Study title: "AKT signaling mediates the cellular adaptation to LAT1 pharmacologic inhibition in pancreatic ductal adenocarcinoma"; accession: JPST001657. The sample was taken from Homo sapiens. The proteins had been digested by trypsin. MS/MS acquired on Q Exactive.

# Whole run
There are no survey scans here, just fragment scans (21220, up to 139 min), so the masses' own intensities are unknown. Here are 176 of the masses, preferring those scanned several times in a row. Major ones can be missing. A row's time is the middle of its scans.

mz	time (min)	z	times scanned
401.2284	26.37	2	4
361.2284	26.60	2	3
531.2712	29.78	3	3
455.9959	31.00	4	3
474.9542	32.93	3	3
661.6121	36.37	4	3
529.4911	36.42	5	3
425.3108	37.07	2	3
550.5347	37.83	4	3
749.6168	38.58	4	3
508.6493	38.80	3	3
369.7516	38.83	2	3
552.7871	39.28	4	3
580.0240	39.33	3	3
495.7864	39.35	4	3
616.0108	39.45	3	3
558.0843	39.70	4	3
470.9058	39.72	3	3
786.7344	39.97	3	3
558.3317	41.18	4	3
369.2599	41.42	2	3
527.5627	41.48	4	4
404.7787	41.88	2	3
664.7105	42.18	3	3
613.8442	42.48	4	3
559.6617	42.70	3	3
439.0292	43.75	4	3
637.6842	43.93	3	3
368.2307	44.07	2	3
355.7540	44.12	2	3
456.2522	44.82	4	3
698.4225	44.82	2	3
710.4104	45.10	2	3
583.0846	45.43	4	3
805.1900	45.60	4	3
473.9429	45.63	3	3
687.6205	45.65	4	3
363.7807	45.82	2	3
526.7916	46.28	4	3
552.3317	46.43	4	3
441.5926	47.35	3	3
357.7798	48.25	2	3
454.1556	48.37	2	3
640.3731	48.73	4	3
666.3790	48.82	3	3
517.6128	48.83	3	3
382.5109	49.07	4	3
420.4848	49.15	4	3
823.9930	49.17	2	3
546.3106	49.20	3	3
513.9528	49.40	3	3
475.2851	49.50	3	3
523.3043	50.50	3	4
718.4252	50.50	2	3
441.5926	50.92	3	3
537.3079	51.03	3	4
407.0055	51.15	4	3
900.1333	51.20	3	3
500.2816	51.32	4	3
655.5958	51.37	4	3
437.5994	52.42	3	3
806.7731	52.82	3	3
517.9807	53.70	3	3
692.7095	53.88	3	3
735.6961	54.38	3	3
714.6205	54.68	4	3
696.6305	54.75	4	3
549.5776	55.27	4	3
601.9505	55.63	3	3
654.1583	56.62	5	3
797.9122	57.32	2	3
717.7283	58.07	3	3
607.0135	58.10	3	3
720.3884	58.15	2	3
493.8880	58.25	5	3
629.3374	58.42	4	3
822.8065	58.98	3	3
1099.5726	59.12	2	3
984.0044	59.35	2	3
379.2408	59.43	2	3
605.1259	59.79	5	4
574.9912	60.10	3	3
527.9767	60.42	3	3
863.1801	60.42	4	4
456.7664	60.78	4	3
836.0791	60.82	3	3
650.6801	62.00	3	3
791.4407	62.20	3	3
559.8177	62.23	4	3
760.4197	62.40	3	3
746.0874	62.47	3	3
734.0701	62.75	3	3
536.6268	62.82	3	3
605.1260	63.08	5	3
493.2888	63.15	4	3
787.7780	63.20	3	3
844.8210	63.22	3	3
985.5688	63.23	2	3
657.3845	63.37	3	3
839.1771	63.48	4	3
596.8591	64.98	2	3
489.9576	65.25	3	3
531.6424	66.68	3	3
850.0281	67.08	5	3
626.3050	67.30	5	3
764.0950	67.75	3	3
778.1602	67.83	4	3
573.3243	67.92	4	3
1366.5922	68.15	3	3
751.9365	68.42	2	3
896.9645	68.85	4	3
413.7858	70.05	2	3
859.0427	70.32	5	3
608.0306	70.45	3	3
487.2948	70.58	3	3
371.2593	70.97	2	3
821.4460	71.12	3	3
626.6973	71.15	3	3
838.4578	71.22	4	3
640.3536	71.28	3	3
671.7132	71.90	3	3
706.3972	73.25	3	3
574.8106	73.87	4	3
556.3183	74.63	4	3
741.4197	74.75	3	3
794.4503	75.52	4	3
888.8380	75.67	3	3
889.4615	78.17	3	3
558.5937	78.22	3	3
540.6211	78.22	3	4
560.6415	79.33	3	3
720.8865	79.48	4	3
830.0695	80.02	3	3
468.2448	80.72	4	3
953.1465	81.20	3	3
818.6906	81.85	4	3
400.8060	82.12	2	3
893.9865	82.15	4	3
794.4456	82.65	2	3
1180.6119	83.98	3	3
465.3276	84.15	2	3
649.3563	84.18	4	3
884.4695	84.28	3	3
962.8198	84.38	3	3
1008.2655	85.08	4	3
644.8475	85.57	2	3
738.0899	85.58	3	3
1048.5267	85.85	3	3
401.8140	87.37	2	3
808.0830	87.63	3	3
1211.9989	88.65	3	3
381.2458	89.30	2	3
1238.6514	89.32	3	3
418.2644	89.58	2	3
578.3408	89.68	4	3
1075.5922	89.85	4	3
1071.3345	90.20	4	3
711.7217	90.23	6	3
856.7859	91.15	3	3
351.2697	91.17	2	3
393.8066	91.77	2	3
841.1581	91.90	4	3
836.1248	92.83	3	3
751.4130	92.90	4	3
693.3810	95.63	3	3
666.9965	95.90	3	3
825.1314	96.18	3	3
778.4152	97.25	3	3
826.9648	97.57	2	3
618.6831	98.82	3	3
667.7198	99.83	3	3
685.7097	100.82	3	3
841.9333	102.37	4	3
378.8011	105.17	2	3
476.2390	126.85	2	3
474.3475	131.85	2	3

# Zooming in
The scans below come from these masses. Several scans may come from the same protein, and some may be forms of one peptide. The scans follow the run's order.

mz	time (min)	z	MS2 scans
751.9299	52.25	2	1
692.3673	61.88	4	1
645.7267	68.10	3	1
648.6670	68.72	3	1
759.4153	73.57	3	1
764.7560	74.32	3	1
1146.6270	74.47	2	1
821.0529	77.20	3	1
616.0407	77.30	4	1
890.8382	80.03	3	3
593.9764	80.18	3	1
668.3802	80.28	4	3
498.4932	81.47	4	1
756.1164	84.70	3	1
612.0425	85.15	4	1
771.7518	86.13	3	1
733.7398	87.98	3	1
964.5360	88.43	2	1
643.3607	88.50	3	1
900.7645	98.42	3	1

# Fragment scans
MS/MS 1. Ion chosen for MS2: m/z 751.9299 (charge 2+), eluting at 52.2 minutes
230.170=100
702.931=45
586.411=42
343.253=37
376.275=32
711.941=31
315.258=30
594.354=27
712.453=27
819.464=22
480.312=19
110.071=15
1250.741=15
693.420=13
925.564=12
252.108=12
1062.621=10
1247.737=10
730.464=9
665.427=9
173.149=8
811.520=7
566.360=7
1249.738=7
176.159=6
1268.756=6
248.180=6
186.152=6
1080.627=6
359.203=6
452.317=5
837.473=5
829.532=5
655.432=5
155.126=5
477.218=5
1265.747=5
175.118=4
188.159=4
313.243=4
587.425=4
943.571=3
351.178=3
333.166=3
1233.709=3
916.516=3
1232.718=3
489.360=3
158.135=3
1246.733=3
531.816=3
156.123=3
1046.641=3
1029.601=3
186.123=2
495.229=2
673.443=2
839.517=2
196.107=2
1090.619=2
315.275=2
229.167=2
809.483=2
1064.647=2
Sequences that fit:
1. (+229.16)-IHNVGS(+79.97)PLK(+229.16), very strong
Protein: DNA mismatch repair protein Msh6 (MSH6, P52701)
Peak identities: 376.275 y1, 489.360 y2, 586.411 y3, 343.253 b1, 480.312 b2, 594.354 b3, 693.420 b4, 655.432 y4-H3PO4, 712.453 y5-H3PO4, 811.520 y6-H3PO4, 925.564 y7-H3PO4, 1062.621 y8-H3PO4, 531.816 y8-H3PO4++, 819.464 b6-H3PO4, 916.516 b7-H3PO4, 1029.601 b8-H3PO4, 315.258 a1, 452.317 a2, 566.360 a3, 665.427 a4, 702.931 p-H3PO4++, 252.108 HN internal, 351.178 HNV internal, 110.071 Imm-H, 230.170 whole tag

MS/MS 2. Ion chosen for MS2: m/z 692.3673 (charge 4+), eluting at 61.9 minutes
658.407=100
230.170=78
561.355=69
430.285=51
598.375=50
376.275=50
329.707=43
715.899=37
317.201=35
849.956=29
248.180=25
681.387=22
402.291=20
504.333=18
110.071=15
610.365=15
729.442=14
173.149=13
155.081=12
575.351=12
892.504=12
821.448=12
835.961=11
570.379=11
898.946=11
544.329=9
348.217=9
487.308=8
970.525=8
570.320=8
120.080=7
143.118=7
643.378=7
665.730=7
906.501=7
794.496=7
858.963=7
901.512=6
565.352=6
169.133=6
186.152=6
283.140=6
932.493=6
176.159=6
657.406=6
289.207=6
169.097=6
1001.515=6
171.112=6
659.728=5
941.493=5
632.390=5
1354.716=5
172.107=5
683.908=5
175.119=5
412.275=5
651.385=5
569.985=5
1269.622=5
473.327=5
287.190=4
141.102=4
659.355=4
Sequences that fit:
1. (+229.16)-SLPAPVAQRPDS(+79.97)PGGGLQAPGQK(+229.16), strong
Protein: Intracellular hyaluronan-binding protein 4 (HABP4, Q5JVS0)
Peak identities: 376.275 y1, 504.333 y2, 561.355 y3, 658.407 y4, 329.707 y4++, 729.442 y5, 317.201 b1, 430.285 b2, 598.375 b4, 794.496 b6, 575.351 b9++, 681.387 b11++, 898.946 b16++, 487.308 y2-NH3, 544.329 y3-NH3, 412.275 b2-H2O, 715.899 b12-H3PO4++, 821.448 b15-H3PO4++, 849.956 b16-H3PO4++, 906.501 b17-H3PO4++, 970.525 b18-H3PO4++, 289.207 a1, 402.291 a2, 570.379 a4, 141.102 PA-CO internal, 143.118 VA-CO internal, 155.081 PG internal, 169.097 PA internal, 171.112 VA internal, 283.140 PGQ internal, 230.170 whole tag

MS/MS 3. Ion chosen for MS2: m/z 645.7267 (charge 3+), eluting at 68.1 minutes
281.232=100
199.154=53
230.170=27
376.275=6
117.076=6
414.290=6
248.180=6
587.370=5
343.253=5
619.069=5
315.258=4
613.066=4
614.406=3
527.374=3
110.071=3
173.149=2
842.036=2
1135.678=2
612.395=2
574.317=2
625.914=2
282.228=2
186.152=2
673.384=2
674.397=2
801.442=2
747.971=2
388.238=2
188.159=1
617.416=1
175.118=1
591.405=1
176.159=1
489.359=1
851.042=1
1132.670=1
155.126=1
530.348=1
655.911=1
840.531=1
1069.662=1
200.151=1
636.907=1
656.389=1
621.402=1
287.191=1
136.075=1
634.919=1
Sequences that fit:
1. (+229.16)-IAISPLK(+229.16)S(+79.97)PNK(+229.16), strong
2. (+229.16)-IAIS(+79.97)PLK(+229.16)SPNK(+229.16), very weak
These differ only in where the modification sits.
Protein: Protein lin-54 homolog (LIN54, Q6MZP7)
Peak identities (best match): 376.275 y1, 587.370 y3, 343.253 b1, 414.290 b2, 527.374 b3, 614.406 b4, 591.405 b7++, 656.389 y4-H3PO4, 612.395 y7-H3PO4++, 655.911 y8-H3PO4++, 747.971 y10-H3PO4++, 625.914 b8-H3PO4++, 315.258 a1, 613.066 p-H3PO4+++, 230.170 whole tag

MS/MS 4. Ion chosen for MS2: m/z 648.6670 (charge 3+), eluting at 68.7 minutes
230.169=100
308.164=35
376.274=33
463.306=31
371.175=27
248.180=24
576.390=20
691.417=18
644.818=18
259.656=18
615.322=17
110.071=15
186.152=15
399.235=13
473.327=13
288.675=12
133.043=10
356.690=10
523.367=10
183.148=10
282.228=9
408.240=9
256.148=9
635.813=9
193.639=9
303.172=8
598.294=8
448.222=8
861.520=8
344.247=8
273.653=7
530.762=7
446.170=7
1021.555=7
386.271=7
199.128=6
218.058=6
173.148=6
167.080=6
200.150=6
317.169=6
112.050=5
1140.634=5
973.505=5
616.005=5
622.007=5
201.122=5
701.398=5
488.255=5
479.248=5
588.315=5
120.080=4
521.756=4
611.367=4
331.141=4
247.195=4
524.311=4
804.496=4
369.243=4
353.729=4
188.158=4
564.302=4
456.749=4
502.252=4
Sequences that fit:
1. (+229.16)-RC(+57.02)S(+79.97)PLC(+57.02)GLDLSK(+229.16), very strong
Protein: Hypermethylated in cancer 1 protein (HIC1, Q14526)
Peak identities: 376.274 y1, 463.306 y2, 576.390 y3, 691.417 y4, 804.496 y5, 861.520 y6, 1021.555 y7, 386.271 b1, 193.639 b1++, 273.653 b2++, 615.322 b3-H3PO4, 308.164 b3-H3PO4++, 356.690 b4-H3PO4++, 521.756 b7-H3PO4++, 635.813 b9-H3PO4++, 616.005 p-H3PO4+++, 331.141 LC(+57.02)G internal, 371.175 PLC(+57.02) internal, 446.170 C(+57.02)GLD internal, 133.043 Imm-C(cam), 230.169 whole tag

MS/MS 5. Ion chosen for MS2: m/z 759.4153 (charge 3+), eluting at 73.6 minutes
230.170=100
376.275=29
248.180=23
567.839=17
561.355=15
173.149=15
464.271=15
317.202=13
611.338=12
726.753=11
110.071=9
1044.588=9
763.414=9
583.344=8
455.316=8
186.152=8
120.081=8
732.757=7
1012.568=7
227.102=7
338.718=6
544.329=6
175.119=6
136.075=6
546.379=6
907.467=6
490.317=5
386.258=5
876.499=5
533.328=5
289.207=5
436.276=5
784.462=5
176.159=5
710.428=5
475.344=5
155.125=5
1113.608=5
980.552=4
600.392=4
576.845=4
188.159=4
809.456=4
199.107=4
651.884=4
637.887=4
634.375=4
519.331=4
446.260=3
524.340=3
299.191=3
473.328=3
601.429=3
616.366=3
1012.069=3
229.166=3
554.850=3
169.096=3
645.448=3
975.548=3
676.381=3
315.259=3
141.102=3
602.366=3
Sequences that fit:
1. (+229.16)-SFFPK(+229.16)S(+79.97)PALSDANK(+229.16), very strong
Protein: DNA mismatch repair protein Msh6 (MSH6, P52701)
Peak identities: 376.275 y1, 490.317 y2, 561.355 y3, 676.381 y4, 763.414 y5, 876.499 y6, 1044.588 y8, 317.202 b1, 464.271 b2, 611.338 b3, 533.328 b5++, 544.329 y3-NH3, 1113.608 y9-H3PO4, 784.462 y11-H3PO4++, 446.260 b2-H2O, 567.839 b6-H3PO4++, 616.366 b7-H3PO4++, 651.884 b8-H3PO4++, 809.456 b11-H3PO4++, 289.207 a1, 436.276 a2, 583.344 a3, 726.753 p-H3PO4+++, 141.102 PA-CO internal, 169.096 PA internal, 455.316 PK(+229.16) internal, 120.081 Imm-F, 230.170 whole tag

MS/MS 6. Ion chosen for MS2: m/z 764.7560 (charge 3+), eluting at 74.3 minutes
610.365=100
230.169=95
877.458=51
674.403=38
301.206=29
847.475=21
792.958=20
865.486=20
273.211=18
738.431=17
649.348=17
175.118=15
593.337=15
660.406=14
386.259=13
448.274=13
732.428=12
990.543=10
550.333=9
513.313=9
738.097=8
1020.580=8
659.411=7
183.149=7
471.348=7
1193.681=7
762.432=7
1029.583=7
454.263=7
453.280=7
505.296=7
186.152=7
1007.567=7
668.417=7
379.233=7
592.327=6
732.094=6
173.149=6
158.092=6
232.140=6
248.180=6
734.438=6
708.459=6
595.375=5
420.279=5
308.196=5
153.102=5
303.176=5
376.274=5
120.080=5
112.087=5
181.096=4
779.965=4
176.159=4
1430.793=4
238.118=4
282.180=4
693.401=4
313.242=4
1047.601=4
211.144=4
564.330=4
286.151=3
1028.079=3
Sequences that fit:
1. (+229.16)-AFGSGIDIK(+229.16)PGT(+79.97)PPIAGR, very strong
Protein: Protein PRRC2C (PRRC2C, Q9Y520)
Peak identities: 175.118 y1, 232.140 y2, 303.176 y3, 513.313 y5, 610.365 y6, 301.206 b1, 448.274 b2, 505.296 b3, 592.327 b4, 649.348 b5, 762.432 b6, 877.458 b7, 990.543 b8, 674.403 b9++, 158.092 y1-NH3, 286.151 y3-NH3, 593.337 y6-NH3, 693.401 y7-H3PO4, 847.475 y9-H3PO4, 659.411 y11-H3PO4++, 792.958 b12-H3PO4++, 273.211 a1, 420.279 a2, 564.330 a4, 734.438 a6, 732.094 p-H3PO4+++, 183.149 PI-CO internal, 211.144 PI internal, 282.180 PIA internal, 308.196 PPI internal, 379.233 PPIA internal, 471.348 IK(+229.16) internal, 112.087 Imm-R-NH3, 120.080 Imm-F, 230.169 whole tag, 732.428 p-H3PO4+++ iso1

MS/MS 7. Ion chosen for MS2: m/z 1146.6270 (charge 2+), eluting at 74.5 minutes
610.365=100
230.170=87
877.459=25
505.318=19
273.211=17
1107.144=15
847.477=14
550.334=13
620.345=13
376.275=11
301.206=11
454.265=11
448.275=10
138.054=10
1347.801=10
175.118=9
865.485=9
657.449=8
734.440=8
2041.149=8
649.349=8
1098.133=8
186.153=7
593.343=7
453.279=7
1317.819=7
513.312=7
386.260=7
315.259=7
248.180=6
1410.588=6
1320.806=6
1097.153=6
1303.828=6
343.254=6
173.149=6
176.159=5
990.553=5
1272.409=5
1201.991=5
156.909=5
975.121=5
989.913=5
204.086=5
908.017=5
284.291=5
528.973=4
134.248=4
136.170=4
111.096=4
Same neutral mass as scan 6, at another charge and at about the same time. Shared peaks include that scan's b1, b2, b5, b7, y1, y5 and y6.
Sequences that fit:
1. (+229.16)-AFGSGIDIK(+229.16)PGT(+79.97)PPIAGR, very strong
Protein: Protein PRRC2C (PRRC2C, Q9Y520)
Peak identities: 175.118 y1, 513.312 y5, 610.365 y6, 301.206 b1, 448.275 b2, 649.349 b5, 877.459 b7, 1347.801 b9, 593.343 y6-NH3, 847.477 y9-H3PO4, 1317.819 y11-H3PO4, 273.211 a1, 230.170 whole tag

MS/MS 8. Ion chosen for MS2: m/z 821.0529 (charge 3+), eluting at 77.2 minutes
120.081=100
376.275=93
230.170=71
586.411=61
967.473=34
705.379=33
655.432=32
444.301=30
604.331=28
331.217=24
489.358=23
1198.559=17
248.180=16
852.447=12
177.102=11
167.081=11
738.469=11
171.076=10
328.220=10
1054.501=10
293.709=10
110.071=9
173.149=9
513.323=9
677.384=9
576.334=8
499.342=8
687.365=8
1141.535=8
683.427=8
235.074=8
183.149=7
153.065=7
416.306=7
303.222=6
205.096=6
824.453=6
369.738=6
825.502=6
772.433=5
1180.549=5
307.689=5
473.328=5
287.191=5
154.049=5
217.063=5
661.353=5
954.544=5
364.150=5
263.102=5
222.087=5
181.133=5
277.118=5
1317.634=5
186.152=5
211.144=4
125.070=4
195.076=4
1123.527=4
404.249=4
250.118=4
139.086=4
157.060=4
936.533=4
Sequences that fit:
1. (+229.16)-TIC(+57.02)TFDSSGFESM(+15.99)S(+79.97)PIK(+229.16), very strong
Protein: Cell division cycle-associated protein 2 (CDCA2, Q69YH5)
Peak identities: 376.275 y1, 489.358 y2, 586.411 y3, 293.709 y3++, 331.217 b1, 444.301 b2, 604.331 b3, 705.379 b4, 852.447 b5, 967.473 b6, 1054.501 b7, 1141.535 b8, 1198.559 b9, 655.432 y4-H3PO4, 328.220 y4-H3PO4++, 687.365 b4-H2O, 1123.527 b8-H2O, 1180.549 b9-H2O, 303.222 a1, 416.306 a2, 576.334 a3, 677.384 a4, 824.453 a5, 177.102 GF-CO internal, 183.149 PI-CO internal, 205.096 GF internal, 211.144 PI internal, 217.063 SM(+15.99)-H2O internal, 235.074 SM(+15.99) internal, 263.102 FD internal, 277.118 FE internal, 364.150 TFD internal, 120.081 Imm-F, 230.170 whole tag

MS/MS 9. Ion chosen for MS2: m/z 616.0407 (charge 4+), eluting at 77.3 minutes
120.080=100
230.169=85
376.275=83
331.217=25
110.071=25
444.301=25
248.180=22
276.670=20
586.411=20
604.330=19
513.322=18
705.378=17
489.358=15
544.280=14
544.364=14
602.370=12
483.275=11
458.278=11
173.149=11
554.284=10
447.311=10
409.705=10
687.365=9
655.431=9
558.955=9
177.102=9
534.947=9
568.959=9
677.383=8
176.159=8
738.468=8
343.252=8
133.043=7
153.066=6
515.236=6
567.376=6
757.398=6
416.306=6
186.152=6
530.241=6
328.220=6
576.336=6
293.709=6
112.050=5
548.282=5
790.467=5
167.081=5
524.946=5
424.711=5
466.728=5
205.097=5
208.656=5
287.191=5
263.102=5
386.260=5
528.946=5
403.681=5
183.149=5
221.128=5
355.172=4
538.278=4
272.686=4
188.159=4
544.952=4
The same neutral mass as scan 8, in a different charge state and at about the same time. The peaks in common include that scan's b1, b2, b3, b4, y1, y2, y3 and y3++.
Sequences that fit:
1. (+229.16)-TIC(+57.02)TFDSSGFESM(+15.99)S(+79.97)PIK(+229.16), strong
Protein: Cell division cycle-associated protein 2 (CDCA2, Q69YH5)
Peak identities: 376.275 y1, 489.358 y2, 586.411 y3, 293.709 y3++, 331.217 b1, 444.301 b2, 604.330 b3, 705.378 b4, 655.431 y4-H3PO4, 328.220 y4-H3PO4++, 687.365 b4-H2O, 416.306 a2, 576.336 a3, 677.383 a4, 177.102 GF-CO internal, 205.097 GF internal, 263.102 FD internal, 120.080 Imm-F, 133.043 Imm-C(cam), 230.169 whole tag

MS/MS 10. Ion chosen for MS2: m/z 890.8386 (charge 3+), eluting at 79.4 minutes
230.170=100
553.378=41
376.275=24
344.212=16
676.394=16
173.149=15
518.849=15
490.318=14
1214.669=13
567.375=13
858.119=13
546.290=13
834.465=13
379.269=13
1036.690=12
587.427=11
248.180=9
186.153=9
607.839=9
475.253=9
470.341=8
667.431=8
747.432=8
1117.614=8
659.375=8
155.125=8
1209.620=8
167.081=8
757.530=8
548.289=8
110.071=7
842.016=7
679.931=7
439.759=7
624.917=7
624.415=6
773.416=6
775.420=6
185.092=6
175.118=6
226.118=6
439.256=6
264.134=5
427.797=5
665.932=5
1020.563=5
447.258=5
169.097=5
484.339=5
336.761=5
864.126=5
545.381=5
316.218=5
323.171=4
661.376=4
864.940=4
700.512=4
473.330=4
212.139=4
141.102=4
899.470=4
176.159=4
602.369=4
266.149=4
Sequences that fit:
1. (+229.16)-K(+229.16)LGPIS(+79.97)PPQPPSVSAWNK(+229.16), very strong
Protein: Protein PRRC2C (PRRC2C, Q9Y520)
Peak identities: 376.275 y1, 490.318 y2, 676.394 y3, 747.432 y4, 834.465 y5, 1020.563 y7, 1117.614 y8, 1214.669 y9, 607.839 y9++, 587.427 b1, 700.512 b2, 757.530 b3, 379.269 b3++, 427.797 b4++, 484.339 b5++, 659.375 y3-NH3, 1036.690 b6-H3PO4, 518.849 b6-H3PO4++, 567.375 b7-H3PO4++, 679.931 b9-H3PO4++, 323.171 PPQ internal, 230.170 whole tag

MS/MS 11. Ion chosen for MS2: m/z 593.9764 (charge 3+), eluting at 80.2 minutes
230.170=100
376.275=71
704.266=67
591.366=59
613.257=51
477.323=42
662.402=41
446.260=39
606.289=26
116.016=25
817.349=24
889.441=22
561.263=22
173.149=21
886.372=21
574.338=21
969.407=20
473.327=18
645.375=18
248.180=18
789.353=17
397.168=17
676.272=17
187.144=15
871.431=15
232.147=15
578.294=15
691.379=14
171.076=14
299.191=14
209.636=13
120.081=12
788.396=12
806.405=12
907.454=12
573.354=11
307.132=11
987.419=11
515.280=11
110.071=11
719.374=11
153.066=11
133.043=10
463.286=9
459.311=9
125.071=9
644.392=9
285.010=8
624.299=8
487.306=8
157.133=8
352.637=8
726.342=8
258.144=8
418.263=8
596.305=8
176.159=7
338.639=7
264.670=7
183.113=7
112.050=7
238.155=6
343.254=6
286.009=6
Sequences that fit:
1. (+229.16)-S(+79.97)FC(+57.02)ISTLANTK(+229.16), very strong
Protein: Cell division cycle-associated protein 2 (CDCA2, Q69YH5)
Peak identities: 376.275 y1, 477.323 y2, 591.366 y3, 662.402 y4, 397.168 b1, 704.266 b3, 817.349 b4, 459.311 y2-H2O, 573.354 y3-H2O, 574.338 y3-NH3, 644.392 y4-H2O, 645.375 y4-NH3, 446.260 b2-H3PO4, 606.289 b3-H3PO4, 719.374 b4-H3PO4, 806.405 b5-H3PO4, 886.372 b5-H2O, 907.454 b6-H3PO4, 987.419 b6-H2O, 676.272 a3, 789.353 a4, 120.081 Imm-F, 133.043 Imm-C(cam), 230.170 whole tag

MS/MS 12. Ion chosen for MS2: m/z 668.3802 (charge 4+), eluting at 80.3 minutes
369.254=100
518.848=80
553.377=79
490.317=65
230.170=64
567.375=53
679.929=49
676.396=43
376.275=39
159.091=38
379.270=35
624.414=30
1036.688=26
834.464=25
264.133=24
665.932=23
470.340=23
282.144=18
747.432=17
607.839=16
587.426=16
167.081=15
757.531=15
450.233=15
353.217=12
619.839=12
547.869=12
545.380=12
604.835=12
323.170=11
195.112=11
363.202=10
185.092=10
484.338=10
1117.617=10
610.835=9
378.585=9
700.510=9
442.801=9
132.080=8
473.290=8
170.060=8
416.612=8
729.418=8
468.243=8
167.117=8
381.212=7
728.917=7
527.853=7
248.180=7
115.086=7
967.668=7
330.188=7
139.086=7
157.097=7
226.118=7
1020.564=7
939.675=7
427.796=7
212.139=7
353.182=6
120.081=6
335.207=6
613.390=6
The same neutral mass as scan 10, in a different charge state. Recurring here: scan 10's y1, y2, y3, y4, y5, y7, y8 and y9++.
Sequences that fit:
1. (+229.16)-K(+229.16)LGPIS(+79.97)PPQPPSVSAWNK(+229.16), very strong
Protein: Protein PRRC2C (PRRC2C, Q9Y520)
Peak identities: 376.275 y1, 490.317 y2, 676.396 y3, 747.432 y4, 834.464 y5, 1020.564 y7, 1117.617 y8, 607.839 y9++, 587.426 b1, 700.510 b2, 757.531 b3, 379.270 b3++, 427.796 b4++, 967.668 b5, 484.338 b5++, 728.917 b9++, 473.290 y2-NH3, 330.188 y3-NH3++, 729.418 y4-H2O, 1036.688 b6-H3PO4, 518.848 b6-H3PO4++, 567.375 b7-H3PO4++, 679.929 b9-H3PO4++, 939.675 a5, 157.097 PS-CO internal, 167.081 PS-H2O internal, 167.117 PP-CO internal, 185.092 PS internal, 195.112 PP internal, 226.118 PQ internal, 264.133 PPS-H2O internal, 282.144 PPS internal, 323.170 PPQ internal, 381.212 PPSV internal, 468.243 PPSVS internal, 159.091 Imm-W, 230.170 whole tag

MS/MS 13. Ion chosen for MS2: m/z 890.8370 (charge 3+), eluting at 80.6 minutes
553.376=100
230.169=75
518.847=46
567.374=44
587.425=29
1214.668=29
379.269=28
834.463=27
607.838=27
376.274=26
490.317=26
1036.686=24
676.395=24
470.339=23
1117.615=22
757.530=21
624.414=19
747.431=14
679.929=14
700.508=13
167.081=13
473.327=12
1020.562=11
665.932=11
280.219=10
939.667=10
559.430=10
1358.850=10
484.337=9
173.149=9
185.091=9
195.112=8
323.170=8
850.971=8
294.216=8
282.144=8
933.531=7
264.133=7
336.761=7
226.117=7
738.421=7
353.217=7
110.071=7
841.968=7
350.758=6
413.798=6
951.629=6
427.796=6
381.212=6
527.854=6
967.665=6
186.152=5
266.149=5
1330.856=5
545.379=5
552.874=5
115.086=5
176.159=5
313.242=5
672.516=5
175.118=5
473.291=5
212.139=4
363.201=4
The same neutral mass as scan 12, in a different charge state and at about the same time. Recurring here: scan 12's y1, y2, y3, y4, y5, y7, y8 and y9++.
Sequences that fit:
1. (+229.16)-K(+229.16)LGPIS(+79.97)PPQPPSVSAWNK(+229.16), very strong
Protein: Protein PRRC2C (PRRC2C, Q9Y520)
Peak identities: 376.274 y1, 490.317 y2, 676.395 y3, 747.431 y4, 834.463 y5, 933.531 y6, 1020.562 y7, 1117.615 y8, 1214.668 y9, 607.838 y9++, 587.425 b1, 294.216 b1++, 700.508 b2, 350.758 b2++, 757.530 b3, 379.269 b3++, 427.796 b4++, 967.665 b5, 484.337 b5++, 473.291 y2-NH3, 1036.686 b6-H3PO4, 518.847 b6-H3PO4++, 567.374 b7-H3PO4++, 1358.850 b9-H3PO4, 679.929 b9-H3PO4++, 559.430 a1, 672.516 a2, 939.667 a5, 167.081 PS-H2O internal, 185.091 PS internal, 195.112 PP internal, 226.117 PQ internal, 264.133 PPS-H2O internal, 282.144 PPS internal, 323.170 PPQ internal, 381.212 PPSV internal, 230.169 whole tag

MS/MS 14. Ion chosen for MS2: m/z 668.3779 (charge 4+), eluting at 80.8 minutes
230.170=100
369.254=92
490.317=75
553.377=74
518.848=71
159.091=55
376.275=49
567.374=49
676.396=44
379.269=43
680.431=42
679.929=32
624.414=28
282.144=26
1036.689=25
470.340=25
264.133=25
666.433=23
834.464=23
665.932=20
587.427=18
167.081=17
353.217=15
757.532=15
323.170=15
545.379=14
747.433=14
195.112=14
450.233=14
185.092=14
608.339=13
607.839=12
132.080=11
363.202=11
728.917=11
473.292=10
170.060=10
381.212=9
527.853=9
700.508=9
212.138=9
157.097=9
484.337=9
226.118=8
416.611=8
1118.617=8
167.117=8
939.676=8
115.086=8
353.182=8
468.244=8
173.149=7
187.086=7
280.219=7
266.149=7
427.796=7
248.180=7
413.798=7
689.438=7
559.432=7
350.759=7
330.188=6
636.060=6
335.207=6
The same neutral mass as scan 13, in a different charge state and at about the same time. Recurring here: scan 13's b4++, b5++, y1, y2, y3, y4, y5 and y9++.
Sequences that fit:
1. (+229.16)-K(+229.16)LGPIS(+79.97)PPQPPSVSAWNK(+229.16), very strong
Protein: Protein PRRC2C (PRRC2C, Q9Y520)
Peak identities: 376.275 y1, 490.317 y2, 676.396 y3, 747.433 y4, 834.464 y5, 607.839 y9++, 587.427 b1, 700.508 b2, 350.759 b2++, 757.532 b3, 379.269 b3++, 427.796 b4++, 484.337 b5++, 728.917 b9++, 473.292 y2-NH3, 330.188 y3-NH3++, 1036.689 b6-H3PO4, 518.848 b6-H3PO4++, 567.374 b7-H3PO4++, 679.929 b9-H3PO4++, 559.432 a1, 157.097 PS-CO internal, 167.081 PS-H2O internal, 167.117 PP-CO internal, 185.092 PS internal, 195.112 PP internal, 226.118 PQ internal, 264.133 PPS-H2O internal, 282.144 PPS internal, 323.170 PPQ internal, 381.212 PPSV internal, 468.244 PPSVS internal, 159.091 Imm-W, 230.170 whole tag, 608.339 y9++ iso1, 680.431 b9-H3PO4++ iso1

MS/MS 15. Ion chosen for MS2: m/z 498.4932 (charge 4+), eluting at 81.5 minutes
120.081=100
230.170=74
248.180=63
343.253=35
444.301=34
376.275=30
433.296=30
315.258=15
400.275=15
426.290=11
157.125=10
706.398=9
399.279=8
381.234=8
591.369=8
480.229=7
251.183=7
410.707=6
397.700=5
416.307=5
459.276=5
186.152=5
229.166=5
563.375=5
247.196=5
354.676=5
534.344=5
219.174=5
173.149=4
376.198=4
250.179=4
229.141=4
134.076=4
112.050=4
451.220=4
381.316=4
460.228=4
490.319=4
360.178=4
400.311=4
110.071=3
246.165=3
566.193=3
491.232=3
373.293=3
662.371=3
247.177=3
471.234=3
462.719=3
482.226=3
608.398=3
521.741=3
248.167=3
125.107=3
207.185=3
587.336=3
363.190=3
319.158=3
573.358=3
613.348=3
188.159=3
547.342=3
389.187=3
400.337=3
Sequences that fit: no confident match

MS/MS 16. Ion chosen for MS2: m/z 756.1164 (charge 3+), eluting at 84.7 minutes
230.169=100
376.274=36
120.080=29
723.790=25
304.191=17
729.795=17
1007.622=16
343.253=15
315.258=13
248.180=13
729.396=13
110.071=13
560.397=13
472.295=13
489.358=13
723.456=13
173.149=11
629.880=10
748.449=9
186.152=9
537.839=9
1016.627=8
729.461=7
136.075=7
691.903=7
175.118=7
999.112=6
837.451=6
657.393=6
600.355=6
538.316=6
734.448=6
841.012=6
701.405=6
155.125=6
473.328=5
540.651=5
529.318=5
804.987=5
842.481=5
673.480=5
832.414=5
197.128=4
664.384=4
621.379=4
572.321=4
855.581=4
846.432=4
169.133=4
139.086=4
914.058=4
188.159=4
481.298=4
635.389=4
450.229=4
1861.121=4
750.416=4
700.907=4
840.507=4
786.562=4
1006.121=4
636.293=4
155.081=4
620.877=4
Sequences that fit:
1. (+229.16)-LEGAEINK(+229.16)S(+79.97)LLALK(+229.16), very strong
Protein: Kinesin-like protein KIF2A (KIF2A, O00139) (or a close relative)
Peak identities: 376.274 y1, 489.358 y2, 560.397 y3, 673.480 y4, 786.562 y5, 343.253 b1, 472.295 b2, 529.318 b3, 600.355 b4, 729.396 b5, 842.481 b6, 657.393 b8++, 855.581 y6-H3PO4, 691.903 b9-H3PO4++, 748.449 b10-H3PO4++, 804.987 b11-H3PO4++, 840.507 b12-H3PO4++, 315.258 a1, 701.405 a5, 723.456 p-H3PO4+++, 230.169 whole tag, 723.790 p-H3PO4+++ iso1, 841.012 b12-H3PO4++ iso1

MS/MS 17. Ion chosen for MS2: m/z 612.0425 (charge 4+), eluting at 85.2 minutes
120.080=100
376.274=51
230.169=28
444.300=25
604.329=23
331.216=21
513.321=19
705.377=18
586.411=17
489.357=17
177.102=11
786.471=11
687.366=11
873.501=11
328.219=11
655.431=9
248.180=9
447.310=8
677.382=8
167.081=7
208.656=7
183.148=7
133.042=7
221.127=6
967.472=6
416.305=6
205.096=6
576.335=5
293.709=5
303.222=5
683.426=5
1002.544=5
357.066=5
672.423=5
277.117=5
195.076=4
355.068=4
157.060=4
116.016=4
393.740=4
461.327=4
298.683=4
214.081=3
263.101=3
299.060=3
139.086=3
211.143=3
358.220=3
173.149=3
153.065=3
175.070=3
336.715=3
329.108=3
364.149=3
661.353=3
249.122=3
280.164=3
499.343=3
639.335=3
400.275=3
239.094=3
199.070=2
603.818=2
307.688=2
Against scan 9, this peptide measures about 15.99 Da lighter. Shared peaks include that scan's b1, b2, b3, b4, y1, y2, y3 and y3++.
Sequences that fit:
1. (+229.16)-TIC(+57.02)TFDSSGFESMS(+79.97)PIK(+229.16), very strong
Protein: Cell division cycle-associated protein 2 (CDCA2, Q69YH5)
Peak identities: 376.274 y1, 489.357 y2, 586.411 y3, 293.709 y3++, 331.216 b1, 444.300 b2, 604.329 b3, 705.377 b4, 967.472 b6, 655.431 y4-H3PO4, 328.219 y4-H3PO4++, 786.471 y5-H3PO4, 393.740 y5-H3PO4++, 873.501 y6-H3PO4, 1002.544 y7-H3PO4, 603.818 y9-H3PO4++, 687.366 b4-H2O, 303.222 a1, 416.305 a2, 576.335 a3, 677.382 a4, 157.060 SS-H2O internal, 175.070 SS internal, 177.102 GF-CO internal, 183.148 PI-CO internal, 205.096 GF internal, 211.143 PI internal, 221.127 TF-CO internal, 249.122 TF internal, 263.101 FD internal, 277.117 FE internal, 364.149 TFD internal, 120.080 Imm-F, 133.042 Imm-C(cam), 230.169 whole tag

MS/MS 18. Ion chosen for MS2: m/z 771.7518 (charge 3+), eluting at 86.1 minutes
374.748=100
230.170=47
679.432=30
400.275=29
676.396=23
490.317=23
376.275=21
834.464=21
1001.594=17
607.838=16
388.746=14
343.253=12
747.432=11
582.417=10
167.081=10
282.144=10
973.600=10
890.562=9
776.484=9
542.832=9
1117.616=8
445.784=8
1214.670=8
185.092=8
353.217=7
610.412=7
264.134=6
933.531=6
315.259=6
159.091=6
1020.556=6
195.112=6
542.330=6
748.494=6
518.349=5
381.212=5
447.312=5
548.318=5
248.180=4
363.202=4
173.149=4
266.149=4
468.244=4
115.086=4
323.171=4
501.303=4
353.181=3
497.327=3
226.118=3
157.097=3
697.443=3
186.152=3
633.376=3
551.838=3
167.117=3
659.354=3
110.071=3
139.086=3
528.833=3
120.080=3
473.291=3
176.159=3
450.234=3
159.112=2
Against scan 14, the neutral mass is about 357.25 Da lighter. Recurring here: scan 14's y1, y2, y3, y4, y5 and y9++. Moved by the same mass: scan 14's b2 to 343.253 (b1 here), b3 to 400.275 (b2 here).
Sequences that fit:
1. (+229.16)-LGPIS(+79.97)PPQPPSVSAWNK(+229.16), very strong
Protein: Protein PRRC2C (PRRC2C, Q9Y520)
Peak identities: 376.275 y1, 490.317 y2, 676.396 y3, 747.432 y4, 834.464 y5, 933.531 y6, 1020.556 y7, 1117.616 y8, 1214.670 y9, 607.838 y9++, 343.253 b1, 400.275 b2, 497.327 b3, 610.412 b4, 473.291 y2-NH3, 679.432 b5-H3PO4, 776.484 b6-H3PO4, 1001.594 b8-H3PO4, 315.259 a1, 582.417 a4, 157.097 PS-CO internal, 167.081 PS-H2O internal, 167.117 PP-CO internal, 185.092 PS internal, 195.112 PP internal, 226.118 PQ internal, 264.134 PPS-H2O internal, 282.144 PPS internal, 323.171 PPQ internal, 381.212 PPSV internal, 468.244 PPSVS internal, 159.091 Imm-W, 230.170 whole tag

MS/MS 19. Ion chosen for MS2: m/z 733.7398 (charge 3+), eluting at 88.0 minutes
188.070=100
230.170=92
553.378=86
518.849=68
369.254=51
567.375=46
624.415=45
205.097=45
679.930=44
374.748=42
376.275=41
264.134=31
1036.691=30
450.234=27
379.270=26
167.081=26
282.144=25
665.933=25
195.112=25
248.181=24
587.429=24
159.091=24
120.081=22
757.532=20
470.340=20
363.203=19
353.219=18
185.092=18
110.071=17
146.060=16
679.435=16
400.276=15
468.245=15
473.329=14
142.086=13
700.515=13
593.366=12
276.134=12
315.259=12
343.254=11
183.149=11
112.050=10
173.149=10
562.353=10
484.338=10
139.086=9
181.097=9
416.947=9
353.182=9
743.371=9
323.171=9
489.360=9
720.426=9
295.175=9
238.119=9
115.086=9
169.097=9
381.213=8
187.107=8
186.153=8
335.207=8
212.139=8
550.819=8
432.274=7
Relative to scan 14, this peptide measures about 471.28 Da lighter. The peaks in common include that scan's b1, b2, b3, b3++ and b5++.
Sequences that fit:
1. (+229.16)-K(+229.16)LGPIS(+79.97)PPQPPSVSAW, very strong
Protein: Protein PRRC2C (PRRC2C, Q9Y520)
Peak identities: 205.097 y1, 276.134 y2, 743.371 y7, 587.429 b1, 700.515 b2, 757.532 b3, 379.270 b3++, 484.338 b5++, 1036.691 b6-H3PO4, 518.849 b6-H3PO4++, 567.375 b7-H3PO4++, 679.930 b9-H3PO4++, 264.134 PPS-H2O internal, 282.144 PPS internal, 323.171 PPQ internal, 381.213 PPSV internal, 468.245 PPSVS internal, 159.091 Imm-W, 230.170 whole tag

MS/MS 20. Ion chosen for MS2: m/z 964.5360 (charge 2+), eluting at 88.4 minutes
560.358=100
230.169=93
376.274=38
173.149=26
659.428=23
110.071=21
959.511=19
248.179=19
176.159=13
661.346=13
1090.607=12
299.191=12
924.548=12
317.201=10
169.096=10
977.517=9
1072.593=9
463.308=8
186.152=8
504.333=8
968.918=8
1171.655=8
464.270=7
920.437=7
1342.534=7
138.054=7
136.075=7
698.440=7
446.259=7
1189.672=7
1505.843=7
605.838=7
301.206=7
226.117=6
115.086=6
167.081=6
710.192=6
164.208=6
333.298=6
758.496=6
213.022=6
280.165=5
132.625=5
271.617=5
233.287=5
Sequences that fit:
1. (+229.16)-SFT(+79.97)GGLGQLVVPSK(+229.16), strong
2. (+229.16)-S(+79.97)FTGGLGQLVVPSK(+229.16), very weak
These differ only in where the modification sits.
Protein: TSC22 domain family protein 4 (TSC22D4, Q9Y3Q8)
Peak identities (best match): 376.274 y1, 463.308 y2, 560.358 y3, 659.428 y4, 758.496 y5, 317.201 b1, 464.270 b2, 446.259 b2-H2O, 661.346 b5-H3PO4, 959.511 b8-H3PO4, 1072.593 b9-H3PO4, 1171.655 b10-H3PO4, 230.169 whole tag

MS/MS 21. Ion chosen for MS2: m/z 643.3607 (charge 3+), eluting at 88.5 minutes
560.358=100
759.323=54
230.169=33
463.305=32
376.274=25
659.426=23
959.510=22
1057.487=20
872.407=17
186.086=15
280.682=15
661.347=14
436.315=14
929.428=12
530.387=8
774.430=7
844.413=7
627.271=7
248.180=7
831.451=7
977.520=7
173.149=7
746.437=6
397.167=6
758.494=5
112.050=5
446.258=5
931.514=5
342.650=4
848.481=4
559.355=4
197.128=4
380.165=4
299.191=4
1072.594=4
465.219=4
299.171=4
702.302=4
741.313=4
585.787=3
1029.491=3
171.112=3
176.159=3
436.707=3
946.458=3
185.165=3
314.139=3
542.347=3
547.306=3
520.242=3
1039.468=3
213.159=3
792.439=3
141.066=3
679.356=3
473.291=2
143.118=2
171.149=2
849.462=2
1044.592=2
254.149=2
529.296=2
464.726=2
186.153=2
The same neutral mass as scan 20, at another charge and at about the same time. A modification may sit on another residue here, which would move the fragments between the two sites. Shared peaks include that scan's y1, y2, y3, y4 and y5.
Sequences that fit:
1. (+229.16)-S(+79.97)FTGGLGQLVVPSK(+229.16), very strong
Protein: TSC22 domain family protein 4 (TSC22D4, Q9Y3Q8)
Peak identities: 376.274 y1, 463.305 y2, 560.358 y3, 280.682 y3++, 659.426 y4, 758.494 y5, 397.167 b1, 702.302 b4, 759.323 b5, 872.407 b6, 929.428 b7, 1057.487 b8, 542.347 y3-H2O, 446.258 b2-H3PO4, 547.306 b3-H3PO4, 627.271 b3-H2O, 661.347 b5-H3PO4, 741.313 b5-H2O, 774.430 b6-H3PO4, 831.451 b7-H3PO4, 959.510 b8-H3PO4, 1039.468 b8-H2O, 1072.594 b9-H3PO4, 844.413 a6, 1029.491 a8, 143.118 GL-CO internal, 171.112 GL internal, 185.165 LV-CO internal, 186.086 GQ internal, 197.128 VP internal, 213.159 LV internal, 299.171 LGQ internal, 230.169 whole tag

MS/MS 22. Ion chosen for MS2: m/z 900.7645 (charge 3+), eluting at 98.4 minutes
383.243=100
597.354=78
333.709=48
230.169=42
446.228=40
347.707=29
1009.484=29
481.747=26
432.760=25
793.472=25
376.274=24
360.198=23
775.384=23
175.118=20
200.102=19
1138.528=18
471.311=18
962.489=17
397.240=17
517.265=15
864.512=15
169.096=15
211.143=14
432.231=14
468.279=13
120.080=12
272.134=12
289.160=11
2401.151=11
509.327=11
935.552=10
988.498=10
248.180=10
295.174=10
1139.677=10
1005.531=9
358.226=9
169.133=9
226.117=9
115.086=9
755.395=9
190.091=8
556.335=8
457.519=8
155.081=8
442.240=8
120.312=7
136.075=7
Sequences that fit:
1. (+229.16)-GALGS(+79.97)PVAAAGAAMQESFGC(+57.02)VVANR, very strong
Protein: Intracellular hyaluronan-binding protein 4 (HABP4, Q5JVS0)
Peak identities: 175.118 y1, 289.160 y2, 360.198 y3, 775.384 y7, 1009.484 y9, 1138.528 y10, 358.226 b2, 471.311 b3, 962.489 b8, 272.134 y2-NH3, 442.240 y4-NH3, 597.354 b5-H3PO4, 793.472 b7-H3PO4, 864.512 b8-H3PO4, 935.552 b9-H3PO4, 200.102 AAG internal, 120.080 Imm-F, 230.169 whole tag

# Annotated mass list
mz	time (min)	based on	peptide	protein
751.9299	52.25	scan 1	(+229.16)-IHNVGS(+79.97)PLK(+229.16)	MSH6
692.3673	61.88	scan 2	(+229.16)-SLPAPVAQRPDS(+79.97)PGGGLQAPGQK(+229.16)	HABP4
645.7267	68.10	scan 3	(+229.16)-IAISPLK(+229.16)S(+79.97)PNK(+229.16) (site uncertain)	LIN54
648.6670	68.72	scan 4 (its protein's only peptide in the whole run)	(+229.16)-RC(+57.02)S(+79.97)PLC(+57.02)GLDLSK(+229.16)	HIC1 (rests on one peptide)
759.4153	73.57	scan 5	(+229.16)-SFFPK(+229.16)S(+79.97)PALSDANK(+229.16)	MSH6
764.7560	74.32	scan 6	(+229.16)-AFGSGIDIK(+229.16)PGT(+79.97)PPIAGR	PRRC2C
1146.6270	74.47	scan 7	(+229.16)-AFGSGIDIK(+229.16)PGT(+79.97)PPIAGR	PRRC2C
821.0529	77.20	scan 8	(+229.16)-TIC(+57.02)TFDSSGFESM(+15.99)S(+79.97)PIK(+229.16)	CDCA2
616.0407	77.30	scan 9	(+229.16)-TIC(+57.02)TFDSSGFESM(+15.99)S(+79.97)PIK(+229.16)	CDCA2
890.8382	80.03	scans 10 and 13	(+229.16)-K(+229.16)LGPIS(+79.97)PPQPPSVSAWNK(+229.16)	PRRC2C
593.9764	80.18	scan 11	(+229.16)-S(+79.97)FC(+57.02)ISTLANTK(+229.16)	CDCA2
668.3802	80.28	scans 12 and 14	(+229.16)-K(+229.16)LGPIS(+79.97)PPQPPSVSAWNK(+229.16)	PRRC2C
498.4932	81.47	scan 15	unknown	-
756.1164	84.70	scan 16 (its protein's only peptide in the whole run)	(+229.16)-LEGAEINK(+229.16)S(+79.97)LLALK(+229.16)	KIF2A (or a close relative) (rests on one peptide)
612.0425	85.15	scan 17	(+229.16)-TIC(+57.02)TFDSSGFESMS(+79.97)PIK(+229.16)	CDCA2
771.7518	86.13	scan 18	(+229.16)-LGPIS(+79.97)PPQPPSVSAWNK(+229.16)	PRRC2C
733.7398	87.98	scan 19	(+229.16)-K(+229.16)LGPIS(+79.97)PPQPPSVSAW	PRRC2C
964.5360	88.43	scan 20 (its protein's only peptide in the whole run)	(+229.16)-SFT(+79.97)GGLGQLVVPSK(+229.16) (site uncertain)	TSC22D4 (rests on one peptide)
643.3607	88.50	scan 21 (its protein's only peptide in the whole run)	(+229.16)-S(+79.97)FTGGLGQLVVPSK(+229.16)	TSC22D4 (rests on one peptide)
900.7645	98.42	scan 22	(+229.16)-GALGS(+79.97)PVAAAGAAMQESFGC(+57.02)VVANR	HABP4

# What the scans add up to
- Scans 1 and 5: 2 peptides of DNA mismatch repair protein Msh6 (MSH6, P52701). These scans cover residues 9-22 and 825-833 of its 1360 residues.
- Scans 2 and 22: 2 peptides of Intracellular hyaluronan-binding protein 4 (HABP4, Q5JVS0). These scans cover residues 3-27 and 97-119 of its 413 residues.
- Scans 6, 7, 10, 12, 13, 14, 18 and 19: 4 peptides of Protein PRRC2C (PRRC2C, Q9Y520). These scans cover residues 2008-2025 and 2662-2679 of its 2896 residues.
- Scans 8, 9, 11 and 17: 2 peptides of Cell division cycle-associated protein 2 (CDCA2, Q69YH5). These scans cover residues 923-939 and 977-987 of its 1023 residues.